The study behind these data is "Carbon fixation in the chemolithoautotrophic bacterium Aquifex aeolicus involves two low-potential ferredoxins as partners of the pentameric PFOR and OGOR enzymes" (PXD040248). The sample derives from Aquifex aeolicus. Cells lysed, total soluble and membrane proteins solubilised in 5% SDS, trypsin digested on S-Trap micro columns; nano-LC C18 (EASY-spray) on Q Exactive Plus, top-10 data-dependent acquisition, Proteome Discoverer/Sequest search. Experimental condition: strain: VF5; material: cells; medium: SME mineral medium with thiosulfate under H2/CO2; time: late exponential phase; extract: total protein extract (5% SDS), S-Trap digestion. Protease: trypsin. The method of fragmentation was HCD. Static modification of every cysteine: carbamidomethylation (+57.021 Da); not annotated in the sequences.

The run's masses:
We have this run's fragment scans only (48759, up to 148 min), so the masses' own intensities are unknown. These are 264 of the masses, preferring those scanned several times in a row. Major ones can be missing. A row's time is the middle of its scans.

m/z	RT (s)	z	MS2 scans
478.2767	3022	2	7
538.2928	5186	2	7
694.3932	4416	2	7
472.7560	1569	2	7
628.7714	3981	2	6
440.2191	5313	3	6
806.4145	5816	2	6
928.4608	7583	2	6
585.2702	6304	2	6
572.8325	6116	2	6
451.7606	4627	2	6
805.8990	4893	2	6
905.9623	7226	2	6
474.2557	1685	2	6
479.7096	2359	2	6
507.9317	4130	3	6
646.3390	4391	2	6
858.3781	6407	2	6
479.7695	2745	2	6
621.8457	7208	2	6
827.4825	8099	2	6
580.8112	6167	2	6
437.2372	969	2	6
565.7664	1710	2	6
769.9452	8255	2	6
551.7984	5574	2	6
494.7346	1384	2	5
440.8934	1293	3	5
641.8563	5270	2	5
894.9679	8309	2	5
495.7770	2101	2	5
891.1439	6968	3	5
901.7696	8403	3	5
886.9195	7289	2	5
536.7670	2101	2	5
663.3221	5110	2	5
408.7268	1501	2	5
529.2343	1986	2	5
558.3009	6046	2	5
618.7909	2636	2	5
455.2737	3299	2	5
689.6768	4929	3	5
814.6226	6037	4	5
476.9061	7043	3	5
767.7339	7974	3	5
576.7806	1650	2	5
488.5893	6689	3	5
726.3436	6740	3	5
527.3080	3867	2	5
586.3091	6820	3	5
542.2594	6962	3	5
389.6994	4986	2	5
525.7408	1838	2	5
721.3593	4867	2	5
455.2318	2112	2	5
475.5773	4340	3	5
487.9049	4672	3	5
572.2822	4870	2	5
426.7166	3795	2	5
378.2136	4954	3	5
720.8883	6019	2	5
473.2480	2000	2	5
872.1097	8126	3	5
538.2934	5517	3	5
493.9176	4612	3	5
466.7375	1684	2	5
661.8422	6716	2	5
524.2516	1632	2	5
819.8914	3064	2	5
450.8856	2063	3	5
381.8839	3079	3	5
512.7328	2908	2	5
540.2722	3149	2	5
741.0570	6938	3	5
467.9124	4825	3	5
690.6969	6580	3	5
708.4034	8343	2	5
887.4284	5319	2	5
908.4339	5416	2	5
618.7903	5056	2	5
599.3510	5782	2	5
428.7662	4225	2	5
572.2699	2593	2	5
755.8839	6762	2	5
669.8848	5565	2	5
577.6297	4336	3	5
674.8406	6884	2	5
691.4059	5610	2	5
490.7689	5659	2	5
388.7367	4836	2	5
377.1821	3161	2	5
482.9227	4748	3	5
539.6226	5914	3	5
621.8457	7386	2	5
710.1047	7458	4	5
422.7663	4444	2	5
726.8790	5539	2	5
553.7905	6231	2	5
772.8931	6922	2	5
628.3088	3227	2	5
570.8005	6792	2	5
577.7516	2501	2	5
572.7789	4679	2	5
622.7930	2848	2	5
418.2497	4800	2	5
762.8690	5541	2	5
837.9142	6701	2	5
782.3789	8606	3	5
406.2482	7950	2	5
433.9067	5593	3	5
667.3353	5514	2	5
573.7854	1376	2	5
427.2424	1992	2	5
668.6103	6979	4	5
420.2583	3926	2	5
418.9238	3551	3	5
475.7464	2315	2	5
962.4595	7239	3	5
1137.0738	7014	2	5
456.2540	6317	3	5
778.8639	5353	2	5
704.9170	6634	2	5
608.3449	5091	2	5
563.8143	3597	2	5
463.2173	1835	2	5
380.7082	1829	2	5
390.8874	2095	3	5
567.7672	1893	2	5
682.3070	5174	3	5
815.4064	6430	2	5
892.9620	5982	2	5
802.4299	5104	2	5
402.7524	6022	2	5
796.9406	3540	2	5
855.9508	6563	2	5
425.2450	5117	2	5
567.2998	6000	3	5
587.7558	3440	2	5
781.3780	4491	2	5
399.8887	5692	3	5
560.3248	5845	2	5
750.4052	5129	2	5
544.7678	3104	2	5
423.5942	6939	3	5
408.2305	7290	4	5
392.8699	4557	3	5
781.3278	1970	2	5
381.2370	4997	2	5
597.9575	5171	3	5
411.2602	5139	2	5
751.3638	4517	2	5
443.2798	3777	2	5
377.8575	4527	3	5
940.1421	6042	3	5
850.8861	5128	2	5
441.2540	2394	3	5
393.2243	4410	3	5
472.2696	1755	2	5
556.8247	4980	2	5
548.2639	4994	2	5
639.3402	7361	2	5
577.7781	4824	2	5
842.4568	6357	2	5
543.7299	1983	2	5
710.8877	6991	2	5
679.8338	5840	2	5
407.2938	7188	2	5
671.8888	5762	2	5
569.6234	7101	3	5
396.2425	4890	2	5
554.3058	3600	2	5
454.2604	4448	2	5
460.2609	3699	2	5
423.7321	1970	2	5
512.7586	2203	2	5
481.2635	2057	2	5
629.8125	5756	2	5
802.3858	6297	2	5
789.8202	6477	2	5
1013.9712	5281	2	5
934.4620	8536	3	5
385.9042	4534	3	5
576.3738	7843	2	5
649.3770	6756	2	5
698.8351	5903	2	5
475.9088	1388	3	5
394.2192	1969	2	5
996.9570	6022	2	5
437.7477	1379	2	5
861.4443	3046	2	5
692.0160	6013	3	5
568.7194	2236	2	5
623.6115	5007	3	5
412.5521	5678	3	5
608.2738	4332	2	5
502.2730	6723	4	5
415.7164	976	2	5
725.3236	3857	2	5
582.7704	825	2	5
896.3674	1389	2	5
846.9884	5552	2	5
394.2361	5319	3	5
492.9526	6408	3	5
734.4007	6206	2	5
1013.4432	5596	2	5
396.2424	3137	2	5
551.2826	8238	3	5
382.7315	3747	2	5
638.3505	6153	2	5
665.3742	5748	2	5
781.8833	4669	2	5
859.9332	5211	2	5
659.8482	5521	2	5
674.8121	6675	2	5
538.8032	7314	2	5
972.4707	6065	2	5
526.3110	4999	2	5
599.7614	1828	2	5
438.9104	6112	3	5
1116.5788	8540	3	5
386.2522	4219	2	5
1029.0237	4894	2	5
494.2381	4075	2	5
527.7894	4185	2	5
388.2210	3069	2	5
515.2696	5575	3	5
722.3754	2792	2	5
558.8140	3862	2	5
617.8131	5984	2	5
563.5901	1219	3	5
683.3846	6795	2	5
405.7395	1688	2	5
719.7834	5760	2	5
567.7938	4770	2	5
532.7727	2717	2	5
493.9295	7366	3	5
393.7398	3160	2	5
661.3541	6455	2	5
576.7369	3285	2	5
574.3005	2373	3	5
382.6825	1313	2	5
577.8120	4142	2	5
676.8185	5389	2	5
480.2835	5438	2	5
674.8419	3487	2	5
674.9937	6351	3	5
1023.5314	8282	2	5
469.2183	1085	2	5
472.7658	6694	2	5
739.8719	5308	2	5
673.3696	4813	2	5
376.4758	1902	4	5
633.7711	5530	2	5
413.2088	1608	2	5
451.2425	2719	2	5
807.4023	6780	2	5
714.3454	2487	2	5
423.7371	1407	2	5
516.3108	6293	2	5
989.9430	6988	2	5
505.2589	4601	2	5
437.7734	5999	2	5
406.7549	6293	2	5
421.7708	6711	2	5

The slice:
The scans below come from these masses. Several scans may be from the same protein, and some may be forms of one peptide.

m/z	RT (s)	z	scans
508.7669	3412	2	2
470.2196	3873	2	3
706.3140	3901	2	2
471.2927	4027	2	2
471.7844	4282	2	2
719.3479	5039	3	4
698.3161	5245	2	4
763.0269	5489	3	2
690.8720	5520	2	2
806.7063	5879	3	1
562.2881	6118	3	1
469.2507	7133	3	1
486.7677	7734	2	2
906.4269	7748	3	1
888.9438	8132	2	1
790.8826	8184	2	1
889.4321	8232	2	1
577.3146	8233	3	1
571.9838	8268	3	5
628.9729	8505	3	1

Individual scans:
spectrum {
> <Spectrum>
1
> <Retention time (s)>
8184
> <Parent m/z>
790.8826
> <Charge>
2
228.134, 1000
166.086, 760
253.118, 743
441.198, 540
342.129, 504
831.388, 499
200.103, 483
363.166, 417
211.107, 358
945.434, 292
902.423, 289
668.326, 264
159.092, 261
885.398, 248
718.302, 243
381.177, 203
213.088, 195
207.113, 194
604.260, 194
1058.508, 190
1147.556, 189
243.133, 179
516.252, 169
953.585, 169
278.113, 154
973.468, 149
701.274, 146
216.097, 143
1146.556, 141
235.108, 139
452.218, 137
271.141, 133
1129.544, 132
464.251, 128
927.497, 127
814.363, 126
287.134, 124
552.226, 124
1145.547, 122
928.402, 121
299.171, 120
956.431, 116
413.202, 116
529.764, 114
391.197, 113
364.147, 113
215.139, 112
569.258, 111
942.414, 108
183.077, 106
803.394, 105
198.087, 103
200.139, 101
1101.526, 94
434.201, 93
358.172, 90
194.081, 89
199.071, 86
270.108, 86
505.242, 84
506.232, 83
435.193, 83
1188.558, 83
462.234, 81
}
Peak labels: y1 at 166.086; internal QS-H2O at 198.087; internal AQ at 200.103; a2 at 200.139; b2-NH3 at 211.107; internal PD at 213.088; internal QS at 216.097; b2 at 228.134; y2-H2O at 235.108; y2 at 253.118; internal AAQ at 271.141; internal YN at 278.113; internal AQS at 287.134; internal NLA at 299.171; internal PDE at 342.129; internal AAQS at 358.172; y3-H2O at 363.166; y3-NH3 at 364.147; y3 at 381.177; internal YNL at 391.197; y4-H2O at 434.201; internal PDEV at 441.198; y4 at 452.218; internal YNLA at 462.234; y5-H2O at 505.242; b5-NH3 at 552.226; b5 at 569.258; internal PDEVY at 604.260; b6 at 668.326; internal PDEVYN at 718.302; a7 at 803.394; b7-NH3 at 814.363; b7 at 831.388; b8-NH3 at 928.402; b8 at 945.434; b9 at 1058.508; b10 at 1129.544
Candidate: VQPDEVYNLAAQSF - very strong, 99%

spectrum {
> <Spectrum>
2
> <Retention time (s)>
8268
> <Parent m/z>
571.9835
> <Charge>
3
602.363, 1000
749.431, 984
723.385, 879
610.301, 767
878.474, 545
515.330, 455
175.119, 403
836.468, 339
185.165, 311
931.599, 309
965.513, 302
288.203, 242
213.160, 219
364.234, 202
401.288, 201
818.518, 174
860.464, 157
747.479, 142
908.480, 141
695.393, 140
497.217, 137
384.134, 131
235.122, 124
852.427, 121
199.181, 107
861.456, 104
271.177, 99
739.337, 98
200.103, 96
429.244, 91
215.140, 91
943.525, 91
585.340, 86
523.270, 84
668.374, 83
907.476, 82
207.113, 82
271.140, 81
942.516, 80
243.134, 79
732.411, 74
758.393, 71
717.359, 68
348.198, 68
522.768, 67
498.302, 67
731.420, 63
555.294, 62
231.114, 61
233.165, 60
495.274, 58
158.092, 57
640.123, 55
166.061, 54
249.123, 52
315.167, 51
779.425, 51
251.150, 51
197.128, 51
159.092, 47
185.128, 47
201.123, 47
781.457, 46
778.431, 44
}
Peak labels: y1-NH3 at 158.092; y1 at 175.119; a2 at 199.181; internal LE-CO at 215.140; internal LE at 243.134; internal IH at 251.150; y2-NH3 at 271.177; y2 at 288.203; internal SNI at 315.167; b3 at 364.234; internal HMD at 384.134; y3 at 401.288; b4 at 495.274; internal IHMD at 497.217; y4-NH3 at 498.302; y4 at 515.330; y5-NH3 at 585.340; y5 at 602.363; b5 at 610.301; a6 at 695.393; b6 at 723.385; y6-H2O at 731.420; y6-NH3 at 732.411; y6 at 749.431; b7 at 836.468; y7-H2O at 860.464; y7 at 878.474; b8 at 965.513
Candidate: IIHMDLLEFSNIIR - very strong, 99%

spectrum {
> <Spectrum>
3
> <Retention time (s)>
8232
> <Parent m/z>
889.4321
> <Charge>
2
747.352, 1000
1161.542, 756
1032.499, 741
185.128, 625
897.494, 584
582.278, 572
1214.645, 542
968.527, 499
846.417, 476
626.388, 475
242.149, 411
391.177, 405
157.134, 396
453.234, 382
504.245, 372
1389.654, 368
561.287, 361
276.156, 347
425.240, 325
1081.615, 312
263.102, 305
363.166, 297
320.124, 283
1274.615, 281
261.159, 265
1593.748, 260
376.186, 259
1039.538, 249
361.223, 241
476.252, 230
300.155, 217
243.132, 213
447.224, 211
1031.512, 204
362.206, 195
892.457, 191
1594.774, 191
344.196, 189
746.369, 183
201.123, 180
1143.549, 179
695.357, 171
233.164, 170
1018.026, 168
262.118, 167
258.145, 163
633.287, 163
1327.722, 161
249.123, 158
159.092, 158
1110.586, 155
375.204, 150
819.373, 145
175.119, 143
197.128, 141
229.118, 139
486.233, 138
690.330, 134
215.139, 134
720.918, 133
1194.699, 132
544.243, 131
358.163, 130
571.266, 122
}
Peak labels: a2 at 157.134; W immonium at 159.092; b2 at 185.128; internal DI-CO at 201.123; internal IE-CO at 215.139; internal DI at 229.118; b3 at 242.149; internal IE at 243.132; y2-H2O at 258.145; internal FD at 263.102; y2 at 276.156; internal EGI at 300.155; internal GFD at 320.124; internal DIE at 358.163; internal FDI at 376.186; y3 at 391.177; a5 at 476.252; b5-H2O at 486.233; b5 at 504.245; internal DIEW at 544.243; y5 at 561.287; y6 at 690.330; b7 at 746.369; y7 at 747.352; y8 at 846.417; b9 at 1031.512; y9 at 1032.499; y10 at 1161.542; b12 at 1274.615; y12 at 1389.654; y14 at 1593.748
Candidate: IAGFDIEWVGEGIN[Deamidated]EK - very strong, 99%

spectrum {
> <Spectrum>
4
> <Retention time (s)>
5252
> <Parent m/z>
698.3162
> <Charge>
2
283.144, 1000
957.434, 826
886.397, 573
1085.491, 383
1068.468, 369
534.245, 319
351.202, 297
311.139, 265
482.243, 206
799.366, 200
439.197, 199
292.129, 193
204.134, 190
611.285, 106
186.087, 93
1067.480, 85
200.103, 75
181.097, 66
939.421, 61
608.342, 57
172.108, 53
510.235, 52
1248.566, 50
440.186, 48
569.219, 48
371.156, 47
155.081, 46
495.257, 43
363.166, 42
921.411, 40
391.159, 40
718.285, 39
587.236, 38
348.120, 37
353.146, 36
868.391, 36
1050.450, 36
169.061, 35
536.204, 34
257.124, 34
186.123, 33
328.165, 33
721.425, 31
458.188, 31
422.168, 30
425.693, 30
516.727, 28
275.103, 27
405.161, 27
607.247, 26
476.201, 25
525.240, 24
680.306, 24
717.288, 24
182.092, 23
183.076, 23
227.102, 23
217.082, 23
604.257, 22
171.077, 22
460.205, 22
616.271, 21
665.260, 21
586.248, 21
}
Peak labels: internal QA-CO at 172.108; y2-H2O at 186.123; internal QA at 200.103; y2 at 204.134; internal SE at 217.082; a2 at 283.144; internal YQ at 292.129; b2 at 311.139; internal SEM at 348.120; y3 at 351.202; internal YQA at 363.166; internal STSE at 405.161; b3-NH3 at 422.168; b3 at 439.197; y4 at 482.243; b4 at 510.235; y10-H2O(2+) at 534.245; y5 at 611.285; y11-NH3(2+) at 616.271; b6-H2O at 680.306; y7 at 799.366; y8-H2O at 868.391; y8 at 886.397; y9-H2O at 939.421; y9 at 957.434; y10-H2O at 1067.480; y10-NH3 at 1068.468; y10 at 1085.491; y11 at 1248.566
Candidate: FYQASTSEMFGK - very strong, 99%

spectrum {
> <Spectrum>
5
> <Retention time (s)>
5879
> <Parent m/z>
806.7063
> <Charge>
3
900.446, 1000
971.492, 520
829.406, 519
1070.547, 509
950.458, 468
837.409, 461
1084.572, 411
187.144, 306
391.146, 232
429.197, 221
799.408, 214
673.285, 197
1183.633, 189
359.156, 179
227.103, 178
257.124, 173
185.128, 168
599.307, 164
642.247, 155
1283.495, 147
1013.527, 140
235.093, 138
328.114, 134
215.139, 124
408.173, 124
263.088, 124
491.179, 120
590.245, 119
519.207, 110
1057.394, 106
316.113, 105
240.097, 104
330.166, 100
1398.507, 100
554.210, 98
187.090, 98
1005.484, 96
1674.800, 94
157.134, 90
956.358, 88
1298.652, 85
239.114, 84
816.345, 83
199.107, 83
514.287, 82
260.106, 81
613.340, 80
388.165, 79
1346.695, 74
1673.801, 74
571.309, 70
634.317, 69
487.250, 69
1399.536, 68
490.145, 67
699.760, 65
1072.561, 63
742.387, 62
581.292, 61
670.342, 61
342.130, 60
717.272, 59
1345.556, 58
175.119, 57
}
Peak labels: internal IA-CO at 157.134; y1 at 175.119; internal IA at 185.128; internal PE-CO at 199.107; internal PE at 227.103; a2 at 235.093; internal TH at 239.114; internal QQ at 257.124; internal MQ at 260.106; b2 at 263.088; internal PDD at 328.114; internal EPD at 342.130; internal ATGE at 359.156; internal MQQ at 388.165; b3 at 391.146; internal PDDY at 491.179; b4 at 519.207; internal PEPDD at 554.210; internal PDDYV at 590.245; y5 at 613.340; internal PEPDDY at 717.272; y6 at 742.387; y7 at 799.408; y15(2+) at 837.409; y8 at 900.446; y17(2+) at 950.458; y9 at 971.492; y18-H2O(2+) at 1005.484; y10 at 1084.572; y11 at 1183.633; y12 at 1346.695; y15 at 1673.801; y15+i at 1674.800
Candidate: MMQQPEPDDYVIATGETHTVR - very strong, 99%

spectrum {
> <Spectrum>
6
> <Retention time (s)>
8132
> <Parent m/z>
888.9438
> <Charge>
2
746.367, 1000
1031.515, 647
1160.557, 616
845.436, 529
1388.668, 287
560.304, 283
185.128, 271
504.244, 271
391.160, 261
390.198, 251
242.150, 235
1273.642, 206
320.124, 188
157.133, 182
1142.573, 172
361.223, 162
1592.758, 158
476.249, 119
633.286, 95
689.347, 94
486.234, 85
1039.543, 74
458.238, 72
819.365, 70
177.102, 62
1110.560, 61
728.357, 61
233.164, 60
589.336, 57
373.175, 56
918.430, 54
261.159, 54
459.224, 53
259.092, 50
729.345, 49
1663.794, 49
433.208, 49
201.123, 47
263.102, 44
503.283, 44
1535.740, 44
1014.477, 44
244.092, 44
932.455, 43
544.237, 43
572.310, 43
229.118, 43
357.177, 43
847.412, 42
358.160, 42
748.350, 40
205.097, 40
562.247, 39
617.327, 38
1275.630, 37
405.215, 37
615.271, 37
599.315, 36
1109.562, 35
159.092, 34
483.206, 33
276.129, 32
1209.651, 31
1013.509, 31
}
Against scan 3, this peptide measures about 0.98 Da lighter. The peaks in common include that scan's b2, b3, b5, b7 and b9. Moved by the same mass: that scan's y3 to 390.198, y5 to 560.304, y6 to 689.347, y8 to 845.436, y10 to 1160.557.
Peak labels: a2 at 157.133; W immonium at 159.092; internal GF-CO at 177.102; b2 at 185.128; internal DI-CO at 201.123; internal GF at 205.097; internal DI at 229.118; b3 at 242.150; internal NE at 244.092; internal FD at 263.102; internal GFD at 320.124; internal INE at 357.177; internal DIE at 358.160; y3-NH3 at 373.175; y3 at 390.198; internal AGFD at 391.160; internal GFDI at 433.208; a5 at 476.249; b5-H2O at 486.234; y4 at 503.283; b5 at 504.244; internal DIEW at 544.237; y5 at 560.304; a6 at 589.336; b6-H2O at 599.315; b6 at 617.327; y6 at 689.347; b7-H2O at 728.357; y7-NH3 at 729.345; b7 at 746.367; y8 at 845.436; b8 at 932.455; b9-H2O at 1013.509; b9 at 1031.515; y10 at 1160.557; y11 at 1273.642; y12 at 1388.668; y13 at 1535.740; y14 at 1592.758; y15 at 1663.794
Candidate: IAGFDIEWVGEGINEK - very strong, 99%

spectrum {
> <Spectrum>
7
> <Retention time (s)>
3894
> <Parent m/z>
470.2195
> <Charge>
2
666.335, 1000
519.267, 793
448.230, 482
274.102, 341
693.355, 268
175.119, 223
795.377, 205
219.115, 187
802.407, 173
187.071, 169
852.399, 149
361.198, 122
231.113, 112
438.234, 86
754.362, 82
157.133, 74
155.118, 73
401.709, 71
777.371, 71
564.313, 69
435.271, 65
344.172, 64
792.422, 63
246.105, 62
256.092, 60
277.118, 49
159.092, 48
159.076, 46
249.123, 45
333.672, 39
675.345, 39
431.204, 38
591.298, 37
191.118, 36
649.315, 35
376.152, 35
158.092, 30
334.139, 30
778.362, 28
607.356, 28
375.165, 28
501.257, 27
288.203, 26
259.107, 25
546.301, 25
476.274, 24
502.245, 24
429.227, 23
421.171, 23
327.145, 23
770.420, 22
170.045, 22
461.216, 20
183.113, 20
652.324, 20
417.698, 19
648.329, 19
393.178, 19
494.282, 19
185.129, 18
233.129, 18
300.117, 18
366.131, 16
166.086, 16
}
Peak labels: y1-NH3 at 158.092; internal AS at 159.076; W immonium at 159.092; y1 at 175.119; internal GE at 187.071; a3 at 246.105; internal EF-CO at 249.123; b3-H2O at 256.092; internal EF-H2O at 259.107; b3 at 274.102; internal EF at 277.118; y5(2+) at 333.672; internal GEF at 334.139; y2-NH3 at 344.172; y2 at 361.198; a4 at 393.178; y7-H2O(2+) at 417.698; b4 at 421.171; y3-NH3 at 431.204; y3 at 448.230; precursor-H2O(2+) at 461.216; y4-H2O at 501.257; y4-NH3 at 502.245; y4 at 519.267; y5-H2O at 648.329; y5-NH3 at 649.315; y5 at 666.335; y6-H2O at 777.371; y6 at 795.377; y7 at 852.399
Candidate: SGEFASWR - very strong, 99%
Further peaks fit a co-eluting peptide: M[Oxidation]VEEFIR (2+, m/z 470.23): y2 at 288.203; b3 at 376.152; y3 at 435.271; y4 at 564.313; y5 at 693.355; y6 at 792.422

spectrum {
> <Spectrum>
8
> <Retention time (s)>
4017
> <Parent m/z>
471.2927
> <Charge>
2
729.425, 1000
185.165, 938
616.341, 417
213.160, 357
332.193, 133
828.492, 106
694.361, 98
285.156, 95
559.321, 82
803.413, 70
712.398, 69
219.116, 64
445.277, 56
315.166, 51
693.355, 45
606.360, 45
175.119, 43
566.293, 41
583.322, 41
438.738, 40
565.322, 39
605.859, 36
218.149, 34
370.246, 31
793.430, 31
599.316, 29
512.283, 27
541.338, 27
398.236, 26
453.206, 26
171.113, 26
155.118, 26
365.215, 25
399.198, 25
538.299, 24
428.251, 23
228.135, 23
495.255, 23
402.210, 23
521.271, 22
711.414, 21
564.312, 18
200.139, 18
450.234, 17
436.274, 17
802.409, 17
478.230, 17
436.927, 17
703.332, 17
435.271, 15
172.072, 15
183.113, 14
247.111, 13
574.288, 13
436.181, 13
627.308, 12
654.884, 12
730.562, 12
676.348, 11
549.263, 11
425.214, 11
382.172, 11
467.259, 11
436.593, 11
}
Peak labels: internal LG at 171.113; internal GN at 172.072; a2 at 185.165; y2-H2O at 200.139; b2 at 213.160; y2 at 218.149; internal NL at 228.135; internal LGN at 285.156; y3-NH3 at 315.166; y3 at 332.193; y7(2+) at 365.215; internal LGNL at 398.236; internal GNLN at 399.198; y4-NH3 at 428.251; y4 at 445.277; y5 at 559.321; y6-NH3 at 599.316; y6 at 616.341; y7-NH3 at 712.398; y7 at 729.425; y8 at 828.492
Candidate: LVLGNLNAK - very strong, 99%

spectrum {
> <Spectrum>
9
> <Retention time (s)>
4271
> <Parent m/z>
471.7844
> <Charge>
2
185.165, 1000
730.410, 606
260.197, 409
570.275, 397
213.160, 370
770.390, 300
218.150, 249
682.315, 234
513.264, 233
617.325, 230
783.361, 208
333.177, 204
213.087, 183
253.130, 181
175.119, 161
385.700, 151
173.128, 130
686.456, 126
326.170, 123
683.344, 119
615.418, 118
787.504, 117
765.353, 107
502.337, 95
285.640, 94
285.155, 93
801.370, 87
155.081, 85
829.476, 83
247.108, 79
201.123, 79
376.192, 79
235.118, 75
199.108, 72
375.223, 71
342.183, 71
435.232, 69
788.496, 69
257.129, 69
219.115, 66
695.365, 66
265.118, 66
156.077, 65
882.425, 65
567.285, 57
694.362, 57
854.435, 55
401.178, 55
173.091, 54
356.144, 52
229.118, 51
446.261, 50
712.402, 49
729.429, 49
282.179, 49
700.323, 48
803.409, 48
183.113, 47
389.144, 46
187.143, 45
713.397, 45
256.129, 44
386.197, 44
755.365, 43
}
Against scan 8, the neutral mass is about 0.98 Da heavier. The peaks in common include that scan's b2 and y2. Moved by the same mass: scan 8's y3 to 333.177, y4 to 446.261, y6 to 617.325, y7 to 730.410, y8 to 829.476.
Peak labels: a2 at 185.165; y2-NH3 at 201.123; b2 at 213.160; y2 at 218.150; internal LGN at 285.155; y3 at 333.177; y4 at 446.261; y6 at 617.325; y7 at 730.410; y8 at 829.476
Candidate: LVLGNLN[Deamidated]AK - very strong, 99%

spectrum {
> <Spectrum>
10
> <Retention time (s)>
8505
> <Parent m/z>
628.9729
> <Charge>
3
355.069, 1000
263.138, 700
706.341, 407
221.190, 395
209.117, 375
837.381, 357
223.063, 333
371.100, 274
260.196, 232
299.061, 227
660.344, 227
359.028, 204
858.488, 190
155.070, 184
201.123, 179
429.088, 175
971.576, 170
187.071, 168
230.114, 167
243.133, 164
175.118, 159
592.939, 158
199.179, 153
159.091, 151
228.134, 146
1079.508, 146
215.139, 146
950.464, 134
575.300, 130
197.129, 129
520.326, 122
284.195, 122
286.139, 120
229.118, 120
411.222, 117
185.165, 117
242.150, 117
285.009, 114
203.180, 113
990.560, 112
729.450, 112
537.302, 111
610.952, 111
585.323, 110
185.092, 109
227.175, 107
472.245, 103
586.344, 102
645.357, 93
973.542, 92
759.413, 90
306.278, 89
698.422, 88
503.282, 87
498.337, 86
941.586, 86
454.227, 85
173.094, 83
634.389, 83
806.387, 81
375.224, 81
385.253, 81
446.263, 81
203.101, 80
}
Peak labels: b2-H2O at 185.092; b2 at 203.101; y2 at 260.196; y3 at 375.224; y4 at 446.263; y5 at 575.300; y6 at 706.341; b7 at 806.387; y7 at 837.381; y8 at 950.464; y9 at 1079.508
Candidate: TTFDELVEIMMEADLK - very strong, 99%
Further peaks fit a co-eluting peptide: DAVIELIDAGIK (2+, m/z 628.86): b2 at 187.071; b3 at 286.139; y5 at 503.282; y7 at 729.450; y8 at 858.488; y9 at 971.576

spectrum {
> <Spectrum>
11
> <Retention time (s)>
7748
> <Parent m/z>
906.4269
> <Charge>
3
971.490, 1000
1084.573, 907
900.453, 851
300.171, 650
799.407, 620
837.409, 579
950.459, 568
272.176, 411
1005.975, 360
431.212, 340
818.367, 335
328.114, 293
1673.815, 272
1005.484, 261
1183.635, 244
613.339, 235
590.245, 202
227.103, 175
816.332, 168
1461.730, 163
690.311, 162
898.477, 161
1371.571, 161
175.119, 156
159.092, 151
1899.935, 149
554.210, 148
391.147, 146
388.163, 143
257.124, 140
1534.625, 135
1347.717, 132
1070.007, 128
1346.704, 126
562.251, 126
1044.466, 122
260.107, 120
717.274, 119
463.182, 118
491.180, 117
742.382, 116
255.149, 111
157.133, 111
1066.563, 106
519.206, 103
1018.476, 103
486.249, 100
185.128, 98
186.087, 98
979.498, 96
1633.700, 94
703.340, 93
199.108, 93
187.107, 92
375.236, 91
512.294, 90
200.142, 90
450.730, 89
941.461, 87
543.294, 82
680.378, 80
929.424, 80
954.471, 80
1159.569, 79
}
Against scan 5, the neutral mass is about 299.16 Da heavier. The peaks in common include scan 5's y8, y9, y10, y11, y12, y15, y15(2+) and y17(2+). Moved by the same mass: that scan's b2 to 562.251 (b4 here), b3 to 690.311 (b5 here), b4 to 818.367 (b6 here).
Peak labels: internal IA-CO at 157.133; W immonium at 159.092; y1 at 175.119; internal IA at 185.128; internal PE-CO at 199.108; internal PE at 227.103; internal QQ at 257.124; internal MQ at 260.107; a2 at 272.176; b2 at 300.171; internal PDD at 328.114; y3 at 375.236; internal MQQ at 388.163; internal MMQ at 391.147; b3 at 431.212; y8(2+) at 450.730; y9(2+) at 486.249; internal PDDY at 491.180; y4 at 512.294; internal MMQQ at 519.206; internal PEPDD at 554.210; b4 at 562.251; internal PDDYV at 590.245; y5 at 613.339; b5 at 690.311; internal PEPDDY at 717.274; y6 at 742.382; y7 at 799.407; b6 at 818.367; y15(2+) at 837.409; y8 at 900.453; y17-H2O(2+) at 941.461; y17(2+) at 950.459; y9-NH3 at 954.471; y9 at 971.490; y18-H2O(2+) at 1005.484; y18-NH3(2+) at 1005.975; b8 at 1044.466; y10-H2O at 1066.563; y19-NH3(2+) at 1070.007; y10 at 1084.573; y11 at 1183.635; y12 at 1346.704; y12+i at 1347.717; b11 at 1371.571; y13 at 1461.730; b12 at 1534.625; b13 at 1633.700; y15 at 1673.815
Candidate: WLMMQQPEPDDYVIATGETHTVR - very strong, 99%

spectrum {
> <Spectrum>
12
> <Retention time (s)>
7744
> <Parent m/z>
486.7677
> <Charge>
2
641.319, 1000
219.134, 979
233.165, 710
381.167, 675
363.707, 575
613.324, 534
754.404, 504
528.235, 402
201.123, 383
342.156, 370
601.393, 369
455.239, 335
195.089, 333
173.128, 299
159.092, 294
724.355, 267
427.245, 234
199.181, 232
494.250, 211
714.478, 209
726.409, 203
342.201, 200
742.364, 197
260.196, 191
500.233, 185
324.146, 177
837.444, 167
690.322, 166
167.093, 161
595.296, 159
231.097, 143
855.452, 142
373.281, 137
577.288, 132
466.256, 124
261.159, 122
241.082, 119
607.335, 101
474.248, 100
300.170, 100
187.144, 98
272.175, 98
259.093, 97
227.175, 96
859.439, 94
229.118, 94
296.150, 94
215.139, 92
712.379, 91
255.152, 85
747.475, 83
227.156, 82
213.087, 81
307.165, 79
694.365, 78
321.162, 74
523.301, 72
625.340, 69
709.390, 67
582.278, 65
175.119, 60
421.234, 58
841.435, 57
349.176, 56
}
Peak labels: W immonium at 159.092; y2-H2O at 201.123; y2 at 219.134; a2 at 233.165; b2 at 261.159; b3-H2O at 300.170; b5(2+) at 321.162; internal FGH at 342.156; internal GHW at 381.167; a4 at 427.245; b4 at 455.239; internal GHWI at 494.250; internal FGHW at 528.235; a5 at 613.324; b5 at 641.319; y6-H2O at 694.365; y6 at 712.379; a6 at 726.409; b6 at 754.404; b7-H2O at 837.444; y7-H2O at 841.435; b7 at 855.452; y7 at 859.439
Candidate: LFGHWITV - very strong, 99%

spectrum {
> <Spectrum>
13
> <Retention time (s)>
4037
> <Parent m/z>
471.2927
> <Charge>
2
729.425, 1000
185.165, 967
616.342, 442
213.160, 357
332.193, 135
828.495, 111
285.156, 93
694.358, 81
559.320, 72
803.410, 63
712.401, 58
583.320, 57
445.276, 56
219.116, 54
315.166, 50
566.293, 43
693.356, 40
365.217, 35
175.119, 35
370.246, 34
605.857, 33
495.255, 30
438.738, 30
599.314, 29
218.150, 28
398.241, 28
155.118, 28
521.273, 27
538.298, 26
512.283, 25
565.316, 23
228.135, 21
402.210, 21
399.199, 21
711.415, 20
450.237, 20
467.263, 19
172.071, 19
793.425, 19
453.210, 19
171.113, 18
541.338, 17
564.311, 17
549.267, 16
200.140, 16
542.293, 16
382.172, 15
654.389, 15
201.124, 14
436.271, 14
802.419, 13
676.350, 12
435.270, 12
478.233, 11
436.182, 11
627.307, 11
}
Same precursor as scan 8 and at about the same time. The peaks in common include that scan's y2, y3, y4, y5, y6, y7, y7(2+) and y8.
Peak labels: internal LG at 171.113; internal GN at 172.071; a2 at 185.165; y2-H2O at 200.140; y2-NH3 at 201.124; b2 at 213.160; y2 at 218.150; internal NL at 228.135; internal LGN at 285.156; y3-NH3 at 315.166; y3 at 332.193; y7(2+) at 365.217; internal LGNL at 398.241; internal GNLN at 399.199; y4 at 445.276; y5-NH3 at 542.293; y5 at 559.320; y6-NH3 at 599.314; y6 at 616.342; y7-NH3 at 712.401; y7 at 729.425; y8 at 828.495
Candidate: LVLGNLNAK - very strong, 99%

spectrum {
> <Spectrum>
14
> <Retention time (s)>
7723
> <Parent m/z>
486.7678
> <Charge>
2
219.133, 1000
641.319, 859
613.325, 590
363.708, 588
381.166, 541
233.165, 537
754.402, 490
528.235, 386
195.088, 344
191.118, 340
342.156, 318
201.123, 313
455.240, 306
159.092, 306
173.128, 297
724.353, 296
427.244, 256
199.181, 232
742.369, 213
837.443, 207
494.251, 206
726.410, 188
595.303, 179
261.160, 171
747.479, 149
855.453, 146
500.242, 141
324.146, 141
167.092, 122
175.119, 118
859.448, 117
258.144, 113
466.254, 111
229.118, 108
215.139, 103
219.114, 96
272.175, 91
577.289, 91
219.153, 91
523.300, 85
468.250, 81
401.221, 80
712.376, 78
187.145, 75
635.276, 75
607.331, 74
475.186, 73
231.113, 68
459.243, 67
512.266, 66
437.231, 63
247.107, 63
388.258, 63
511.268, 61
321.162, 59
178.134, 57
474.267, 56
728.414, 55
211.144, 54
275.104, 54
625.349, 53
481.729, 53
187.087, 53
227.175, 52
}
The same precursor as scan 12 and at about the same time. The peaks in common include scan 12's b4, b5, b5(2+), b6, b7, y2, y6 and y7.
Peak labels: W immonium at 159.092; y2-H2O at 201.123; y2 at 219.133; a2 at 233.165; b2 at 261.160; b5(2+) at 321.162; internal FGH at 342.156; internal GHW at 381.166; internal WIT at 401.221; a4 at 427.244; b4-H2O at 437.231; b4 at 455.240; internal GHWI at 494.251; internal FGHW at 528.235; a5 at 613.325; b5 at 641.319; y6 at 712.376; a6 at 726.410; b6 at 754.402; b7-H2O at 837.443; b7 at 855.453; y7 at 859.448
Candidate: LFGHWITV - very strong, 99%

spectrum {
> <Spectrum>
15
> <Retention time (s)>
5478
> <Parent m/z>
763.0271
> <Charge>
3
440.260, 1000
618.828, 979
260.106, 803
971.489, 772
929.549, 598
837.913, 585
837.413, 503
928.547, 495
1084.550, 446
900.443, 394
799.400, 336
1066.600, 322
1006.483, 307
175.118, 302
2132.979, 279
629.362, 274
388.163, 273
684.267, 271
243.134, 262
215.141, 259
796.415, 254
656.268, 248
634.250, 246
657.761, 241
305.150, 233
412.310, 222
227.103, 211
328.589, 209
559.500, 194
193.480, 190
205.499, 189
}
Relative to scan 5, the neutral mass is about 131.04 Da lighter. Recurring here: that scan's y1, y7, y8, y9 and y15(2+). Moved by the same mass: that scan's b3 to 260.106 (b2 here), b4 to 388.163 (b3 here).
Peak labels: y1 at 175.118; b2 at 260.106; b3 at 388.163; y7 at 799.400; y15(2+) at 837.413; y15(2+)+i at 837.913; y8 at 900.443; y9 at 971.489
Candidate: MQQPEPDDYVIATGETHTVR - strong, 90%

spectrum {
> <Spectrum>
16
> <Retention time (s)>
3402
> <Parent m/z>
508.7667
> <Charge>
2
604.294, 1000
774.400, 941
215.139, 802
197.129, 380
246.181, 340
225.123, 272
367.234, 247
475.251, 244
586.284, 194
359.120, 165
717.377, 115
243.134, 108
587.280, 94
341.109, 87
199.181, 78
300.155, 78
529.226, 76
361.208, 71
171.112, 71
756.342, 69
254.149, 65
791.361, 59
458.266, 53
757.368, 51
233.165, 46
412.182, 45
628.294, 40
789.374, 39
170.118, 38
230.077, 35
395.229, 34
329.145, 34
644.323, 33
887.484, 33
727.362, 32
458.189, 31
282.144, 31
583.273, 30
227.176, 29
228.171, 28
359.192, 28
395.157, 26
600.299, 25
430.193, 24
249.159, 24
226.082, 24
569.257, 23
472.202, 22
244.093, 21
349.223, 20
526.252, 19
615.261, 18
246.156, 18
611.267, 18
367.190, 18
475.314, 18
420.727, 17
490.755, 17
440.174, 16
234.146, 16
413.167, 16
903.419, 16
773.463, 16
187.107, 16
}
Peak labels: internal LG at 171.112; a2 at 215.139; b2-H2O at 225.123; internal EN-H2O at 226.082; y2-H2O at 228.171; internal ND at 230.077; b2 at 243.134; internal EN at 244.093; y2 at 246.181; b3-H2O at 282.144; b3 at 300.155; internal NDV at 329.145; internal END-H2O at 341.109; internal END at 359.120; y6(2+) at 359.192; y3 at 361.208; b4-H2O at 395.229; internal ENDV at 458.189; internal IEND at 472.202; y4 at 475.251; y5-H2O at 586.284; y5 at 604.294; y6 at 717.377; y7-NH3 at 757.368; y7 at 774.400; y8 at 887.484
Candidate: ELGIENDVK - very strong, 99%

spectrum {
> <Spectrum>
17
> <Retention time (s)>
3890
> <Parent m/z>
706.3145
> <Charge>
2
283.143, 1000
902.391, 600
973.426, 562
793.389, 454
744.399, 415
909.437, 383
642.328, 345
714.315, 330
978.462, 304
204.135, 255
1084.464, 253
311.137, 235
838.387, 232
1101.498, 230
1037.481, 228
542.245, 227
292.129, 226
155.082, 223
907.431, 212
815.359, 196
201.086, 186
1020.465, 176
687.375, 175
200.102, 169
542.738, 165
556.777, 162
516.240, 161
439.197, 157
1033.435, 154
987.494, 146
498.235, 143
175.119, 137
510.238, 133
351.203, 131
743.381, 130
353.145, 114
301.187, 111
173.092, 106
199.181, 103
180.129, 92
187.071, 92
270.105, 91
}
Against scan 4, the neutral mass is about 16.00 Da heavier. The peaks in common include that scan's b2, b3, b4, y2 and y3. Moved by the same mass: scan 4's y4 to 498.235, y7 to 815.359, y8 to 902.391, y9 to 973.426, y10 to 1101.498.
Peak labels: internal QA at 200.102; y2 at 204.135; a2 at 283.143; internal YQ at 292.129; b2 at 311.137; y3 at 351.203; b3 at 439.197; y4 at 498.235; b4 at 510.238; y10-H2O(2+) at 542.245; y10-NH3(2+) at 542.738; y6 at 714.315; y7 at 815.359; y8 at 902.391; y9-CH4SO at 909.437; y9 at 973.426; y10-NH3 at 1084.464; y10 at 1101.498
Candidate: FYQASTSEM[Oxidation]FGK - very strong, 99%

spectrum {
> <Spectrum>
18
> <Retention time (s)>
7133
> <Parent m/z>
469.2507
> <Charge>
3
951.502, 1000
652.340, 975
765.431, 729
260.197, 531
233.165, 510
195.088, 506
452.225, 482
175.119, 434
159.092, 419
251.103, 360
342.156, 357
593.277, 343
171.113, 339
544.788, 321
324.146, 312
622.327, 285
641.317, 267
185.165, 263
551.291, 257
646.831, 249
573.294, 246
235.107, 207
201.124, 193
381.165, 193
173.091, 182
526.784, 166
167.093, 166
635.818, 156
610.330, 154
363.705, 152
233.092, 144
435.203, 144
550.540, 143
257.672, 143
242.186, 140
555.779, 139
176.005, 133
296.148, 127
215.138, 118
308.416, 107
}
Peak labels: W immonium at 159.092; internal GH-CO at 167.093; y1 at 175.119; internal GH at 195.088; internal TV at 201.124; internal IT at 215.138; a2 at 233.165; internal HW-CO at 296.148; internal HW at 324.146; internal FGH at 342.156; internal GHW at 381.165; y3-NH3 at 435.203; y3 at 452.225; y8(2+) at 544.788; y4 at 551.291; y9(2+) at 573.294; b5 at 641.317; y10(2+) at 646.831; y5 at 652.340; y6 at 765.431; y7 at 951.502
Candidate: LFGHWITVNYR - very strong, 99%

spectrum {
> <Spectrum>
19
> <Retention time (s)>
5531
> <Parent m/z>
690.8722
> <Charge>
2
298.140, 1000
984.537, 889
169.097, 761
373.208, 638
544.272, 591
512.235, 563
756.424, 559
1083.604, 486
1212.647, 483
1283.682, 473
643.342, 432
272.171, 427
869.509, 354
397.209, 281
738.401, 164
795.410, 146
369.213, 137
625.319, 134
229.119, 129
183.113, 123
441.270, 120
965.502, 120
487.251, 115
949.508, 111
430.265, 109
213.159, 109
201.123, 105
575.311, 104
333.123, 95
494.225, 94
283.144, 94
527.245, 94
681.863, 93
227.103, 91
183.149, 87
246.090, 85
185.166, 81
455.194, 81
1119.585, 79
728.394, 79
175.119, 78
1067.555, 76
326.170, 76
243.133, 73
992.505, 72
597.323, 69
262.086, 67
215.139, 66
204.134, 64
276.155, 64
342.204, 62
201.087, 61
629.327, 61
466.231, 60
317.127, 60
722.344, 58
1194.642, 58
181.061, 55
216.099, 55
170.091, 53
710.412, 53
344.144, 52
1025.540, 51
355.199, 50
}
Peak labels: b2 at 169.097; internal LV-CO at 185.166; internal AE at 201.087; internal EV-CO at 201.123; internal LV at 213.159; internal PE at 227.103; internal EV at 229.119; y2 at 276.155; b3 at 298.140; internal DIL at 342.204; internal EVD at 344.144; y3-H2O at 355.199; a4 at 369.213; y3 at 373.208; b4 at 397.209; internal VDIL at 441.270; y4 at 487.251; b5-H2O at 494.225; b5 at 512.235; y5-NH3 at 527.245; y5 at 544.272; a6 at 597.323; b6 at 625.319; y6 at 643.342; precursor-H2O(2+) at 681.863; a7 at 710.412; b7 at 738.401; y7 at 756.424; y8 at 869.509; y9 at 984.537; y10 at 1083.604; y11-H2O at 1194.642; y11 at 1212.647; y12 at 1283.682
Candidate: PAEVDILVGNPEK - very strong, 99%

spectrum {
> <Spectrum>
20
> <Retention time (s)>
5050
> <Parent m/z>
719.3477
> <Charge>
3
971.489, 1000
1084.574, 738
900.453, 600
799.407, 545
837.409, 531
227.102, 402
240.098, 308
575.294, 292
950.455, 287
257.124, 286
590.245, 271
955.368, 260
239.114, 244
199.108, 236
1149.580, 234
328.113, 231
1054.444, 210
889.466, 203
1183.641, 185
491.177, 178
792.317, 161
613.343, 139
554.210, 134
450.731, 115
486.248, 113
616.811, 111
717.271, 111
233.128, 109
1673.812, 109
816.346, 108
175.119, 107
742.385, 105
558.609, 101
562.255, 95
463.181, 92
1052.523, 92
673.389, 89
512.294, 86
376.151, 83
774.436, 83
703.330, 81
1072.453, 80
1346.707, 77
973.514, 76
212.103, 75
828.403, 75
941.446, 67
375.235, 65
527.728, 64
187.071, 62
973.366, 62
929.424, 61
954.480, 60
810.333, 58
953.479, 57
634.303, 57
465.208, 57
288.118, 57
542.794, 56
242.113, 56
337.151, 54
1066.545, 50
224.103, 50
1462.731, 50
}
Relative to scan 15, the neutral mass is about 131.04 Da lighter. The peaks in common include scan 15's y1, y7, y8, y9 and y15(2+). Moved by the same mass: that scan's b3 to 257.124 (b2 here).
Peak labels: y1 at 175.119; internal GE at 187.071; internal PE-CO at 199.108; internal PE at 227.102; b2-H2O at 239.114; b2-NH3 at 240.098; b2 at 257.124; internal TGE at 288.118; internal PDD at 328.113; b3-NH3 at 337.151; y3 at 375.235; y8(2+) at 450.731; b4-H2O at 465.208; y9(2+) at 486.248; internal PDDY at 491.177; y4 at 512.294; y10(2+) at 542.794; internal PEPDD at 554.210; internal PDDYV at 590.245; y5 at 613.343; internal PDDYVI at 703.330; internal PEPDDY at 717.271; y6 at 742.385; b7-H2O at 792.317; y7 at 799.407; b7 at 810.333; y15-H2O(2+) at 828.403; y15(2+) at 837.409; y8 at 900.453; y17-H2O(2+) at 941.446; y17(2+) at 950.455; y9-H2O at 953.479; y9-H2O+i at 954.480; y9 at 971.489; b9-H2O at 1054.444; b9 at 1072.453; y10 at 1084.574; y11 at 1183.641; y12 at 1346.707; y15 at 1673.812
Candidate: QQPEPDDYVIATGETHTVR - very strong, 99%

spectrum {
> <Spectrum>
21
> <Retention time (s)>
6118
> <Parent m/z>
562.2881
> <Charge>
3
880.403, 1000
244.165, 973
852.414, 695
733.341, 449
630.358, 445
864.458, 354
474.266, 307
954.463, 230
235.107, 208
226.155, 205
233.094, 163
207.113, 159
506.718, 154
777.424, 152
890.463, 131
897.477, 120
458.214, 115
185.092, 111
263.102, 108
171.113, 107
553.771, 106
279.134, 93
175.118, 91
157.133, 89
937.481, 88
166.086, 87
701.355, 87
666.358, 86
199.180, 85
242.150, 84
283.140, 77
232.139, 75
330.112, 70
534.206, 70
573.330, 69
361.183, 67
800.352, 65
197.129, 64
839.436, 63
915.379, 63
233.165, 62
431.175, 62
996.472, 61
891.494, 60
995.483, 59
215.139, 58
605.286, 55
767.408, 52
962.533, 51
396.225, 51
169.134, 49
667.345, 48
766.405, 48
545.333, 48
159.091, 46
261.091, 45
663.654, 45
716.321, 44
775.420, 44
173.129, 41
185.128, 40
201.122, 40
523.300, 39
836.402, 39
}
Peak labels: no assignments
Candidate: not identified

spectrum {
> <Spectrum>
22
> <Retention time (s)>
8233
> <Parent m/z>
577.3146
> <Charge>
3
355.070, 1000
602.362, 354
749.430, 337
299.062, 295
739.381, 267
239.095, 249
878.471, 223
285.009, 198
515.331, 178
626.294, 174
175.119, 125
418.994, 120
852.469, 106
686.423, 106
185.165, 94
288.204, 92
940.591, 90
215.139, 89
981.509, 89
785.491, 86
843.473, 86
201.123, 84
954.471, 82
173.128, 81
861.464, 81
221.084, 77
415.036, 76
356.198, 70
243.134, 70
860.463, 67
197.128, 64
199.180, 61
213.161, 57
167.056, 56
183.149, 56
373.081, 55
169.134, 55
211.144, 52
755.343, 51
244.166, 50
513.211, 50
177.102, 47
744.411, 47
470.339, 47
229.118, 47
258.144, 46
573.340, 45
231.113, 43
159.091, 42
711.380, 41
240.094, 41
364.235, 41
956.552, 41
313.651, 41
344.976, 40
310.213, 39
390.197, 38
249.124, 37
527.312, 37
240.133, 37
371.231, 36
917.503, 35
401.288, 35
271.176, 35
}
Against scan 2, this peptide measures about 15.99 Da heavier. Shared peaks include that scan's b3, y1, y2, y3, y4, y5, y6 and y7. Moved by the same mass: that scan's b5 to 626.294, b6 to 739.381, b7 to 852.469, b8 to 981.509.
Peak labels: y1 at 175.119; a2 at 199.180; y2-NH3 at 271.176; y2 at 288.204; b5(2+) at 313.651; b3 at 364.235; y3 at 401.288; internal IHM[Oxidation]D at 513.211; y4 at 515.331; y5 at 602.362; b5 at 626.294; b6 at 739.381; y6 at 749.430; b7 at 852.469; y7-H2O at 860.463; y7 at 878.471; b8 at 981.509
Candidate: IIHM[Oxidation]DLLEFSNIIR - very strong, 99%

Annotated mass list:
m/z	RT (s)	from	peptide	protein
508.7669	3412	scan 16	ELGIENDVK	rfbD
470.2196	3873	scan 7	SGEFASWR	rfbD
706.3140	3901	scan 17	FYQASTSEM[Oxidation]FGK	rfbD
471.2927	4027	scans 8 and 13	LVLGNLNAK	rfbD
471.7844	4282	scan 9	LVLGNLN[Deamidated]AK	rfbD
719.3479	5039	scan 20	QQPEPDDYVIATGETHTVR	rfbD
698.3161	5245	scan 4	FYQASTSEMFGK	rfbD
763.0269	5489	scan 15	MQQPEPDDYVIATGETHTVR	rfbD
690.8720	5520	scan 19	PAEVDILVGNPEK	rfbD
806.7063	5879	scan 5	MMQQPEPDDYVIATGETHTVR	rfbD
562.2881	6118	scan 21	unlabelled	-
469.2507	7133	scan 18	LFGHWITVNYR	rfbD
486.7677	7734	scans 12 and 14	LFGHWITV	rfbD
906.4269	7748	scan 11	WLMMQQPEPDDYVIATGETHTVR	rfbD
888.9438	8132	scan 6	IAGFDIEWVGEGINEK	rfbD
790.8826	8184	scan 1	VQPDEVYNLAAQSF	rfbD
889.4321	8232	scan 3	IAGFDIEWVGEGIN[Deamidated]EK	rfbD
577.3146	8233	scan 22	IIHM[Oxidation]DLLEFSNIIR	rfbD
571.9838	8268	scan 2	IIHMDLLEFSNIIR	rfbD
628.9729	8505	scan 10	TTFDELVEIMMEADLK	rfbD

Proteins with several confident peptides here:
- Scans 1, 2, 3, 4, 5, 6, 7, 8, 9, 10, 11, 12, 13, 14, 15, 16, 17, 18, 19, 20 and 22: 15 peptides of GDP-mannose 4,6-dehydratase (rfbD, O67175). These scans cover residues 37-44, 47-69, 74-87, 122-133, 156-166, 210-218, 232-254, 263-278, 298-310 and 321-336 of its 345 residues.